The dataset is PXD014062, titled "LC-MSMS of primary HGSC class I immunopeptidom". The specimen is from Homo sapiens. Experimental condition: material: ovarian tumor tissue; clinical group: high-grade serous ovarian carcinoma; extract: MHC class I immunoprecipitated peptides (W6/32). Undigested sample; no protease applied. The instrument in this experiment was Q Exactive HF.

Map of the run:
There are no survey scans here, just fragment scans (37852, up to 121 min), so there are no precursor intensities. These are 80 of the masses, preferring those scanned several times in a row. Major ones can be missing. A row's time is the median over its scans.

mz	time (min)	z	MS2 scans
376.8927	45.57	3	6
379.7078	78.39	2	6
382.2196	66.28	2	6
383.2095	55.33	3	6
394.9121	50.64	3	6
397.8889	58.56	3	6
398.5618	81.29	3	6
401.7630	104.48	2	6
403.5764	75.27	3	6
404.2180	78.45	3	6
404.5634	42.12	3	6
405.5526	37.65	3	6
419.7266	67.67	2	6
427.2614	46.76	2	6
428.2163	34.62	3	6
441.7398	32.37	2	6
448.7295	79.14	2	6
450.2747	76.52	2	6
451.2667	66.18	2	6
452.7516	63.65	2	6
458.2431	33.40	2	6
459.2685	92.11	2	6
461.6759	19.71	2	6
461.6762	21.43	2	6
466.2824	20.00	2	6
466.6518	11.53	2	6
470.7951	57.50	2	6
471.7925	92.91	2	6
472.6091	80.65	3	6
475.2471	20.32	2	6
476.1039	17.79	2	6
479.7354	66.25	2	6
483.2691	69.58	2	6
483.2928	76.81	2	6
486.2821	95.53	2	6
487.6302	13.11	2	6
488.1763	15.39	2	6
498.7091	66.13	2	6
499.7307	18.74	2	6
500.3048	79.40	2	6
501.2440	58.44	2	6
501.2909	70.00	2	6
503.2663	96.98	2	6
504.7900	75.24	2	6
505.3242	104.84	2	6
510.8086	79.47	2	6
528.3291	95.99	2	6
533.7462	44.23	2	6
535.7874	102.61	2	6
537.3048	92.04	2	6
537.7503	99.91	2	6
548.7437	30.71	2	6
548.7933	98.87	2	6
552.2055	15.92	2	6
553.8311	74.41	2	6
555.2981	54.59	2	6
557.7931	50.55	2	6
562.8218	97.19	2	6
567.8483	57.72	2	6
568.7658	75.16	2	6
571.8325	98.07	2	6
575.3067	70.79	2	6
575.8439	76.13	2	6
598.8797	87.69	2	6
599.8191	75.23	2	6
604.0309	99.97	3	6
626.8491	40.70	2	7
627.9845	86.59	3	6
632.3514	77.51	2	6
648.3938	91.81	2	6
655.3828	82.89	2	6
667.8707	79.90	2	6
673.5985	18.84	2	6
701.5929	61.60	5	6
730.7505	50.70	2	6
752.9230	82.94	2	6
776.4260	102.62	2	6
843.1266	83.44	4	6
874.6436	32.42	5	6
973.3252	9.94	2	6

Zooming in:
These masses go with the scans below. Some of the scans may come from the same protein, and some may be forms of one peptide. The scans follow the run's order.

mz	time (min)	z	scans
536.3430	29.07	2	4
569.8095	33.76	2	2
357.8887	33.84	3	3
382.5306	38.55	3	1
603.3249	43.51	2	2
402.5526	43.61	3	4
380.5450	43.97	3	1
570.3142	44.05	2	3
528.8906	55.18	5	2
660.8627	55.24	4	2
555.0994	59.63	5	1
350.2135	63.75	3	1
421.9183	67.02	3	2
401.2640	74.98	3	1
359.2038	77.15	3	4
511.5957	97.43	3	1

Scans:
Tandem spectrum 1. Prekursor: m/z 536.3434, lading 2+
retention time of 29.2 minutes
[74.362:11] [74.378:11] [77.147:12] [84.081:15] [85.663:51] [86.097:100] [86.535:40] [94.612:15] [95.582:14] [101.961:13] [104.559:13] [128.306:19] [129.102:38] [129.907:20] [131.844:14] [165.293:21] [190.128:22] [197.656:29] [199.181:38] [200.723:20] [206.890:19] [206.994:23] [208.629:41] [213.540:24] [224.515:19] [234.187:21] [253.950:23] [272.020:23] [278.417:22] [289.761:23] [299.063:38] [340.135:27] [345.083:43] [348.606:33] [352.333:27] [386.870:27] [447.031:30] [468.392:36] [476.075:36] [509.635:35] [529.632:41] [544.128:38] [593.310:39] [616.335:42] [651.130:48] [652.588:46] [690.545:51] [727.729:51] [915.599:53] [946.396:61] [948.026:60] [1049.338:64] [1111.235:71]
Ion assignments: no ion series assigned
Sequence: unidentified

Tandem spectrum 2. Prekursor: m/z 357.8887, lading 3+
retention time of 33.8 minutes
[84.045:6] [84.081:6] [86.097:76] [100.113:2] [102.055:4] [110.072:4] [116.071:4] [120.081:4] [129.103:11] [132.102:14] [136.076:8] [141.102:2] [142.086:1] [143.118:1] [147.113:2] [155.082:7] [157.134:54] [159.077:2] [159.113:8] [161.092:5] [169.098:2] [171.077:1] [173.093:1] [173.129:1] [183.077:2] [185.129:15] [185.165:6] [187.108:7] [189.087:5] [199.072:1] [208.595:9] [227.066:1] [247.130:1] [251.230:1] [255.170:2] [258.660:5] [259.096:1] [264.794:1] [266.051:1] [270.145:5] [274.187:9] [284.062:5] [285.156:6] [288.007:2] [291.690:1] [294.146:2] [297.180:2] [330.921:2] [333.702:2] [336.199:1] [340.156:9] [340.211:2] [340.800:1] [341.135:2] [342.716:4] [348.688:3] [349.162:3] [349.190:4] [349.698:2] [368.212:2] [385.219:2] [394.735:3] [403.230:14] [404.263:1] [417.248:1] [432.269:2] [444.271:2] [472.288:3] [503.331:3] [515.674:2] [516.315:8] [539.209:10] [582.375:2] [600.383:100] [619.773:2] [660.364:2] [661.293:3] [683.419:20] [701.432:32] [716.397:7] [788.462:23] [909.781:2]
Ion assignments:
147.113  y1 +K
404.263  y3 +RT
503.331  y4 +V
600.383  y5 +P
701.432  y6 +T
788.462  y7 +S
394.735  y7²⁺
444.271  y8²⁺ +V
185.129  b2 +AL
129.103  y1-H2O
116.071  y2-NH3²⁺
582.375  y5-H2O
291.690  y5-H2O²⁺
683.419  y6-H2O
157.134  a2
159.113  int. VS-CO
161.092  int. ST-CO
169.098  int. VS-H2O
171.077  int. ST-H2O
187.108  int. VS
189.087  int. ST
84.081  imm K-NH3
86.097  imm L/I
Sequence: ALVSTPVRTK
How sure: high

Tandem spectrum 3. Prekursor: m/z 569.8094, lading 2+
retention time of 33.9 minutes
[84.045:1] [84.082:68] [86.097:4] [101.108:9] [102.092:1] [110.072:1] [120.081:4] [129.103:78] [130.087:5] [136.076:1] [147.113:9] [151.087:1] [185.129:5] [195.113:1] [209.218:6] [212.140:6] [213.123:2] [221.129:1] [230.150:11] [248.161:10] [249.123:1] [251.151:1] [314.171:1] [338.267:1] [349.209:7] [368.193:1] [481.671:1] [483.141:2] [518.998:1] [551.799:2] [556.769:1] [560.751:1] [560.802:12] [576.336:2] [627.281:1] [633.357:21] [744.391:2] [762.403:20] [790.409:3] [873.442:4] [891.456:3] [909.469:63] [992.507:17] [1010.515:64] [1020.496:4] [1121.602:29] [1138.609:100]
Ion assignments:
147.113  y1 +K
248.161  y2 +T
349.209  y3 +T
576.336  y5 +NL
633.357  y6 +G
762.403  y7 +E
909.469  y8 +F
1010.515  y9 +T
230.150  b2 +KT
790.409  b7
891.456  b8 +T
992.507  b9 +T
129.103  y1-H2O
130.087  y1-NH3
744.391  y7-H2O
212.140  b2-H2O
213.123  b2-NH3
873.442  b8-H2O
101.108  a1
560.802  p-H2O²⁺
1138.609  p
221.129  int. TF-CO
249.123  int. TF
84.045  imm E-H2O
84.082  imm K-NH3
86.097  imm L/I
120.081  imm F
Sequence: KTFEGNLTTK
How sure: high

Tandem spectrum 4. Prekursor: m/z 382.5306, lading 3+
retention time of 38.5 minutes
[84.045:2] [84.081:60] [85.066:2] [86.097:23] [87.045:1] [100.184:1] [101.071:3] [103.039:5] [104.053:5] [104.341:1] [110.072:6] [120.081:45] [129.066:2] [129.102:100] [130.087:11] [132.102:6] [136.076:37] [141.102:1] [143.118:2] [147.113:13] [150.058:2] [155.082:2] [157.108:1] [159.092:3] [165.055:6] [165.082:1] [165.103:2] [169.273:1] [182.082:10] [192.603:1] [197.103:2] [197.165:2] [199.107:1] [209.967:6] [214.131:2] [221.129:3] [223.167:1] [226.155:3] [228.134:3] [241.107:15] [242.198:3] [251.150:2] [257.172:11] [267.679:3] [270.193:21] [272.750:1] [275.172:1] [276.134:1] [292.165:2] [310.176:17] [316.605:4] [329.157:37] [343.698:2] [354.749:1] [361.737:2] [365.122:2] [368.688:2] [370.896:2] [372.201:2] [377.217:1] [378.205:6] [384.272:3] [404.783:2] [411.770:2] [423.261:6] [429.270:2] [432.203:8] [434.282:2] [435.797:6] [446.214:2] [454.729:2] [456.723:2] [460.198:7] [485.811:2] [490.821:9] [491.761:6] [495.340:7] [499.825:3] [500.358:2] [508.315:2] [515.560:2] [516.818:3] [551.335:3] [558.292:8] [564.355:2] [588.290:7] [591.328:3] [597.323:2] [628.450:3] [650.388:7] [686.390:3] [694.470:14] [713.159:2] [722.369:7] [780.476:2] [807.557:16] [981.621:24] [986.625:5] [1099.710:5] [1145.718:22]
Ion assignments:
182.082  y1 +Y
310.176  y2 +K
558.292  y4 +TF
686.390  y5 +K
343.698  y5²⁺
214.131  b2 +GR
329.157  b3 +D
165.082  b3²⁺
460.198  b4 +M
588.290  b5 +K
292.165  y2-H2O
197.103  b2-NH3
432.203  a4
377.217  int. KTF
84.081  imm K-NH3
104.053  imm M
120.081  imm F
136.076  imm Y
Sequence: GRDMKTFKY
How sure: high

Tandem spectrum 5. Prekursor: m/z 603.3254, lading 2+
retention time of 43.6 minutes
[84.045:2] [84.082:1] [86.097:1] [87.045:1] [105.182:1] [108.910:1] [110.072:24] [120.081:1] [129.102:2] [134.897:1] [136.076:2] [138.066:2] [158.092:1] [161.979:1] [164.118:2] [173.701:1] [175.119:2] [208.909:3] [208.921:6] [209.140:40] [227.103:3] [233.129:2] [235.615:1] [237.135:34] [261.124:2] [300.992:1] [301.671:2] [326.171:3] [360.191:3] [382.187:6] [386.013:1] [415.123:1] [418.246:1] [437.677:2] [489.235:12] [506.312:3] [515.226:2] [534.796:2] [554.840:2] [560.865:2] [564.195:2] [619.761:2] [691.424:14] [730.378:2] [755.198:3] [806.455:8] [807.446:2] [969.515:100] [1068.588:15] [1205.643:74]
Ion assignments:
175.119  y1 +R
506.312  y4 +FLA
691.424  y6 +GK
806.455  y7 +D
969.515  y8 +Y
1068.588  y9 +V
534.796  y9²⁺
237.135  b2 +HV
515.226  b4 +YD
158.092  y1-NH3
382.187  b3-H2O
209.140  a2
1205.643  p
84.082  imm K-NH3
86.097  imm L/I
110.072  imm H
120.081  imm F
136.076  imm Y
Sequence: HVYDGKFLAR
How sure: high

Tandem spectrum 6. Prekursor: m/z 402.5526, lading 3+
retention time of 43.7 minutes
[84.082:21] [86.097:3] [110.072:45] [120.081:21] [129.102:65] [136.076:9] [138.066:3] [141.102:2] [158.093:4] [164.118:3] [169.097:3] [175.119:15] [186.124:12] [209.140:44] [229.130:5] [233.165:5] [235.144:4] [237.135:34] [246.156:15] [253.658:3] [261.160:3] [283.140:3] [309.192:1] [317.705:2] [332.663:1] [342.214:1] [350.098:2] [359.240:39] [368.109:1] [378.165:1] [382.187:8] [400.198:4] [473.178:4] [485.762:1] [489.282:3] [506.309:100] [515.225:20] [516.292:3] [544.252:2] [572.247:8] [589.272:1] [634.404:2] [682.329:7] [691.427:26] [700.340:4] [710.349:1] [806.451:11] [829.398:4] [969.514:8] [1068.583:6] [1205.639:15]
The same neutral mass as scan 5, at another charge and at about the same time. The peaks in common include scan 5's b2, b4, y1, y4, y6, y7, y8 and y9.
Ion assignments:
175.119  y1 +R
246.156  y2 +A
359.240  y3 +L
506.309  y4 +F
253.658  y4²⁺
634.404  y5 +K
317.705  y5²⁺
691.427  y6 +G
806.451  y7 +D
969.514  y8 +Y
1068.583  y9 +V
237.135  b2 +HV
400.198  b3 +Y
515.225  b4 +D
572.247  b5 +G
700.340  b6 +K
158.093  y1-NH3
229.130  y2-NH3
342.214  y3-NH3
489.282  y4-NH3
309.192  y5-NH3²⁺
382.187  b3-H2O
682.329  b6-H2O
829.398  b7-H2O
209.140  a2
544.252  a5
1205.639  p
186.124  int. GK
233.165  int. FL-CO
261.160  int. FL
378.165  int. VYD
84.082  imm K-NH3
86.097  imm L/I
110.072  imm H
120.081  imm F
136.076  imm Y
Sequence: HVYDGKFLAR
How sure: high

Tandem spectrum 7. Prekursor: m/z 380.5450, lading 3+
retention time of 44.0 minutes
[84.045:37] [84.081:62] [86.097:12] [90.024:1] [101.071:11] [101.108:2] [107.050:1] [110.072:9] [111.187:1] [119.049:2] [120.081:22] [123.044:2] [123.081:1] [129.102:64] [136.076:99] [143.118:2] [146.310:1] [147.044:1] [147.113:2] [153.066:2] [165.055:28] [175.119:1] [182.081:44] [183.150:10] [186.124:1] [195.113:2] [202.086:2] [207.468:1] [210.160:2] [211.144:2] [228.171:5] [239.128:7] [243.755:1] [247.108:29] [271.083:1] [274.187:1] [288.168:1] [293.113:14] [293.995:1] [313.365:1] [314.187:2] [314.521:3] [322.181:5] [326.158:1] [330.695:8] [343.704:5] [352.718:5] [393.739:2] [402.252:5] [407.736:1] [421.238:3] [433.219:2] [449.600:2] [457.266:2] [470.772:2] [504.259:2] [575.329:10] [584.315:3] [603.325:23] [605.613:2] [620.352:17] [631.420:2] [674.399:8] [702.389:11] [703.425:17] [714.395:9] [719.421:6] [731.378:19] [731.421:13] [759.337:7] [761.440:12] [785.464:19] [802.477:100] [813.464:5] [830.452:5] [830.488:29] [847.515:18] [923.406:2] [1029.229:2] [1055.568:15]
Ion assignments:
182.081  y1 +Y
228.171  b2 +KV
330.695  b5²⁺ +FER
731.421  b6 +A
830.488  b7 +V
293.113  y2-NH3
210.160  b2-H2O
211.144  b2-NH3
322.181  b5-NH3²⁺
714.395  b6-NH3
813.464  b7-NH3
470.772  b8-H2O²⁺
101.108  a1
703.425  a6
433.219  int. FER
504.259  int. FERA
84.045  imm E-H2O
84.081  imm K-NH3
101.071  imm Q
120.081  imm F
136.076  imm Y
Sequence: KVFERAVQY
How sure: high

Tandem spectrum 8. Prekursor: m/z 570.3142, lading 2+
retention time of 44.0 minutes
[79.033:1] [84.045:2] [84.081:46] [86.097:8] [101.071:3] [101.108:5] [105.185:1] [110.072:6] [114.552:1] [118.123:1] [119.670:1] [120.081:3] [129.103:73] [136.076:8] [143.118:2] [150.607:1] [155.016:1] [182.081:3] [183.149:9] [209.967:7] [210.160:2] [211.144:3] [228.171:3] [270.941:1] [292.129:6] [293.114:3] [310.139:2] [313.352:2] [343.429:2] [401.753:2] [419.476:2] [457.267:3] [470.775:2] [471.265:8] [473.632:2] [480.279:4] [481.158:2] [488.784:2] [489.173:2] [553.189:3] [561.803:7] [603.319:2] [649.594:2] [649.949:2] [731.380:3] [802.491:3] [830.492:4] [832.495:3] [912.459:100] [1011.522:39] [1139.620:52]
Same neutral mass as scan 7, in a different charge state and at about the same time. The peaks in common include scan 7's b2, b7 and y1.
Ion assignments:
182.081  y1 +Y
310.139  y2 +Q
912.459  y7
1011.522  y8 +V
228.171  b2 +KV
830.492  b7
292.129  y2-H2O
293.114  y2-NH3
210.160  b2-H2O
211.144  b2-NH3
470.775  b8-H2O²⁺
471.265  b8-NH3²⁺
101.108  a1
802.491  a7
561.803  p-NH3²⁺
1139.620  p
84.045  imm E-H2O
84.081  imm K-NH3
101.071  imm Q
120.081  imm F
136.076  imm Y
Sequence: KVFERAVQY
How sure: high

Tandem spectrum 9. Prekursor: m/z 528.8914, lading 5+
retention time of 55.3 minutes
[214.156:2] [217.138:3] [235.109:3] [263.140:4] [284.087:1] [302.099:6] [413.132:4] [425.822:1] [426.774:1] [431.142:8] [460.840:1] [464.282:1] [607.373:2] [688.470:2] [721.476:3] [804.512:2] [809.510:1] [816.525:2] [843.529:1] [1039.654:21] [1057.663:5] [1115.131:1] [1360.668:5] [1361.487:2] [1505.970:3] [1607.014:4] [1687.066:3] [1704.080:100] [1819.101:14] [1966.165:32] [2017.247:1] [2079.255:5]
Ion assignments:
263.140  y2 +PF
1505.970  y12
1607.014  y13 +T
1704.080  y14 +P
1819.101  y15 +D
1966.165  y16 +F
2079.255  y17 +I
302.099  b3 +[+42.0106]-SGD
431.142  b4 +E
1687.066  y14-NH3
843.529  y14-H2O²⁺
284.087  b3-H2O
413.132  b4-H2O
Sequence: [+42.0106]-SGDEMIFDPTMSKKKKKKKKPF
How sure: fairly high

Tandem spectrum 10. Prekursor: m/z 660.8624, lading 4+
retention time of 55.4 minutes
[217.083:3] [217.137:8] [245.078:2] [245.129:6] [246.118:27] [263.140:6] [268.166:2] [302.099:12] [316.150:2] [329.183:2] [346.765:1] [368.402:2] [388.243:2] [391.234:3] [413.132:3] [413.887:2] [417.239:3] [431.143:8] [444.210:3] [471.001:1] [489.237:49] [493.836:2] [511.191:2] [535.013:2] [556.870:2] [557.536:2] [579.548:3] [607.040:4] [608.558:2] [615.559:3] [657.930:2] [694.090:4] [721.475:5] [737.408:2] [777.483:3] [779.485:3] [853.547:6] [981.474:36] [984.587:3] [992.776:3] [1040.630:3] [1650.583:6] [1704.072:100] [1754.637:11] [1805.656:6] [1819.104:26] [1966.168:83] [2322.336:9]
The same neutral mass as scan 9, in a different charge state and at about the same time. Shared peaks include that scan's b3, b4, y2, y14, y15 and y16.
Ion assignments:
263.140  y2 +PF
391.234  y3 +K
1704.072  y14
1819.104  y15 +D
607.040  y15³⁺
1966.168  y16 +F
302.099  b3 +[+42.0106]-SGD
431.143  b4 +E
245.129  y2-H2O
2322.336  y19-NH3
413.132  b4-H2O
217.083  int. DE-CO
245.078  int. DE
Sequence: [+42.0106]-SGDEMIFDPTMSKKKKKKKKPF
How sure: fairly high

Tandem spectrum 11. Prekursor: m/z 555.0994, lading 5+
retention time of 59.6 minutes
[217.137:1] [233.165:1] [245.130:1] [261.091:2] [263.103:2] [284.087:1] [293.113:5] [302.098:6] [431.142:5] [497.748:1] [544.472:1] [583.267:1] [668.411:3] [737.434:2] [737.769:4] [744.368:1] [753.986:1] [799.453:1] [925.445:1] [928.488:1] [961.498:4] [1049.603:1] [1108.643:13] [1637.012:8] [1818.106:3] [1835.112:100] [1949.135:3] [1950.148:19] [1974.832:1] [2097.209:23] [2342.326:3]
Relative to scan 9, this peptide measures about 131.04 Da heavier. Recurring here: scan 9's b3 and b4. Moved by the same mass: that scan's y12 to 1637.012 (y13 here), y14 to 1835.112 (y15 here), y15 to 1950.148 (y16 here), y16 to 2097.209 (y17 here).
Ion assignments:
1637.012  y13
1835.112  y15 +PT
1950.148  y16 +D
2097.209  y17 +F
737.434  y18³⁺ +I
302.098  b3 +[+42.0106]-SGD
431.142  b4 +E
284.087  b3-H2O
217.137  int. MI-CO
245.130  int. MI
261.091  int. EM
263.103  int. FD
Sequence: [+42.0106]-SGDEMIFDPTMSKKKKKKKKPFM
How sure: fairly high

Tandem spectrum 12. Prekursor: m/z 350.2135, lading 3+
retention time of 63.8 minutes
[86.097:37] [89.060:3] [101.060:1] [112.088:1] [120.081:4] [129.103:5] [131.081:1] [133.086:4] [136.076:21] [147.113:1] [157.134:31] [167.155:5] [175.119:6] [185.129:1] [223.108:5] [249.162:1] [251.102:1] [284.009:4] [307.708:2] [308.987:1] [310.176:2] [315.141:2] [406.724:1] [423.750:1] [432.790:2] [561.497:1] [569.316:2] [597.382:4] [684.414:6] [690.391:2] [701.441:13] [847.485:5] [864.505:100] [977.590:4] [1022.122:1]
Ion assignments:
175.119  y1 +R
307.708  y5²⁺
701.441  y6 +S
864.505  y7 +Y
977.590  y8 +I
185.129  b2 +AI
597.382  y5-NH3
684.414  y6-NH3
847.485  y7-NH3
423.750  y7-H2O²⁺
157.134  a2
223.108  int. YS-CO
251.102  int. YS
86.097  imm L/I
112.088  imm R-NH3
136.076  imm Y
Sequence: AIYSGLLRR
How sure: high

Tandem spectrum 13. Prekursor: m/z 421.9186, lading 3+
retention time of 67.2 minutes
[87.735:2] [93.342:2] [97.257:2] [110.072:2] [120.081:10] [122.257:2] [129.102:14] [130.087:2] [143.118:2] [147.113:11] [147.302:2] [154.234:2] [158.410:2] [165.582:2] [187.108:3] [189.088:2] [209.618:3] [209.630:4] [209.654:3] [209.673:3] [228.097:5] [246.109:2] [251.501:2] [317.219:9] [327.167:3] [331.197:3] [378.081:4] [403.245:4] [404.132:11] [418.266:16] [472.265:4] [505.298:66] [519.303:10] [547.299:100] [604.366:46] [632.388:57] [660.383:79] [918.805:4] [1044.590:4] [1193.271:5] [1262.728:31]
Ion assignments:
147.113  y1 +K
317.219  y3 +GL
418.266  y4 +T
505.298  y5 +S
604.366  y6 +V
403.245  b3 +RVF
547.299  b5 +SG
660.383  b6 +L
129.102  y1-H2O
130.087  y1-NH3
120.081  b2-NH3²⁺
472.265  b4-H2O
519.303  a5
632.388  a6
187.108  int. VS
189.088  int. ST
228.097  int. STG-H2O
246.109  int. STG
Sequence: RVFSGLVSTGLK
How sure: high

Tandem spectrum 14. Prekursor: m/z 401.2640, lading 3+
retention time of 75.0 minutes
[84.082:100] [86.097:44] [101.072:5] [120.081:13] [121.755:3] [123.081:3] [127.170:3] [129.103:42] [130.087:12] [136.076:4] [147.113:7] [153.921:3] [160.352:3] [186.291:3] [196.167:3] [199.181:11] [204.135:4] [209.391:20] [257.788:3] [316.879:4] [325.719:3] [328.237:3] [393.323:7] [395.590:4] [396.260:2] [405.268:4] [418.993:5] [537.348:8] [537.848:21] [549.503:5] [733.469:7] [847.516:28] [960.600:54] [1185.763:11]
Ion assignments:
147.113  y1 +K
204.135  y2 +G
733.469  y6
847.516  y7 +N
960.600  y8 +L
537.348  y9²⁺ +I
129.103  y1-H2O
130.087  y1-NH3
395.590  p-NH3³⁺
84.082  imm K-NH3
86.097  imm L/I
120.081  imm F
Sequence: KILNLRFLGK
How sure: high

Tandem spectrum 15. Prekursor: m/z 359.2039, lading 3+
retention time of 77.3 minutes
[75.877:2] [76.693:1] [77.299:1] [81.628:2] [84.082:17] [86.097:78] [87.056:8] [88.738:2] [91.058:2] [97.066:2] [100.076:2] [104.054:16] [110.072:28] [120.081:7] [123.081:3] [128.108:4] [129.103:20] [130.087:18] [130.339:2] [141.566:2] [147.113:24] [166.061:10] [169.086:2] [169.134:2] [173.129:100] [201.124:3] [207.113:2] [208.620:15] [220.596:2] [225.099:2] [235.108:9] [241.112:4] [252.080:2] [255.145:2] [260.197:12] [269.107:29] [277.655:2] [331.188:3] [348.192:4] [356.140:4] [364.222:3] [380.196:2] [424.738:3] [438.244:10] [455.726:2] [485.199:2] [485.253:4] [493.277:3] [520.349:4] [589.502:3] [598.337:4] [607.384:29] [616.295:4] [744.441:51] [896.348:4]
Ion assignments:
147.113  y1 +K
260.197  y2 +L
520.349  y4 +FI
607.384  y5 +S
744.441  y6 +H
438.244  y7²⁺ +M
201.124  b2 +SL
129.103  y1-H2O
130.087  y1-NH3
173.129  a2
207.113  int. SF-CO
225.099  int. HS
235.108  int. SF
241.112  int. MH-CO
269.107  int. MH
348.192  int. SFI
356.140  int. MHS
485.253  int. HSFI
84.082  imm K-NH3
86.097  imm L/I
104.054  imm M
110.072  imm H
120.081  imm F
Sequence: SLMHSFILK
How sure: high

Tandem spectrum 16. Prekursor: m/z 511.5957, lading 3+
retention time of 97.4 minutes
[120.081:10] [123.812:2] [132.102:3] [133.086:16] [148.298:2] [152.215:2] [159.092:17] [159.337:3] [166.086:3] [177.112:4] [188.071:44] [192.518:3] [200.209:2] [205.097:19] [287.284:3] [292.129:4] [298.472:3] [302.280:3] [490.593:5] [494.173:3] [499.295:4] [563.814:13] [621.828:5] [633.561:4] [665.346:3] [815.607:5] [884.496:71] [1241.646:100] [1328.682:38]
Ion assignments:
205.097  y1 +W
292.129  y2 +S
884.496  b7
499.295  b8²⁺ +L
563.814  b9²⁺ +E
1241.646  b10 +D
1328.682  b11 +S
159.092  imm W
Sequence: RRLTLEDLEDSW
How sure: fairly high

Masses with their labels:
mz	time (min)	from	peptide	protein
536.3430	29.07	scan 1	unknown	-
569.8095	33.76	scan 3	KTFEGNLTTK	PRPF8
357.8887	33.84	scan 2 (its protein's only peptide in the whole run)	ALVSTPVRTK	NCOR1 (rests on one peptide)
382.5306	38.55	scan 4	GRDMKTFKY	PDCD11
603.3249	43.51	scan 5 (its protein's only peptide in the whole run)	HVYDGKFLAR	BCHE (rests on one peptide)
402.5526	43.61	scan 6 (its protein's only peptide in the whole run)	HVYDGKFLAR	BCHE (rests on one peptide)
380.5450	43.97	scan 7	KVFERAVQY	PDCD11
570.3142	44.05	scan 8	KVFERAVQY	PDCD11
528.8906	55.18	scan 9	[+42.0106]-SGDEMIFDPTMSKKKKKKKKPF	EIF2S2
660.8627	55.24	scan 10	[+42.0106]-SGDEMIFDPTMSKKKKKKKKPF	EIF2S2
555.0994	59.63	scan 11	[+42.0106]-SGDEMIFDPTMSKKKKKKKKPFM	EIF2S2
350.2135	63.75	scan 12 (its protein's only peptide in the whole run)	AIYSGLLRR	SDSL (rests on one peptide)
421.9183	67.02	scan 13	RVFSGLVSTGLK	EEF2
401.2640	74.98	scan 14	KILNLRFLGK	SUPT5H
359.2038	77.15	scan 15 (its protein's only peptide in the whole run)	SLMHSFILK	DYNLRB1 (rests on one peptide)
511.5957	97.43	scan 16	RRLTLEDLEDSW	PRPF8

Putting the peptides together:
- Scans 3 and 16: 2 peptides of Pre-mRNA-processing-splicing factor 8 (PRPF8, Q6P2Q9). These scans cover residues 1401-1412 and 1792-1801 of its 2335 residues.
- Scans 4, 7 and 8: 2 peptides of Protein RRP5 homolog (PDCD11, Q14690). These scans cover residues 1095-1103 and 1679-1687 of its 1871 residues.
- Scans 9, 10 and 11: 2 peptides of Eukaryotic translation initiation factor 2 subunit 2 (EIF2S2, P20042). These scans cover residues 2-24 of its 333 residues.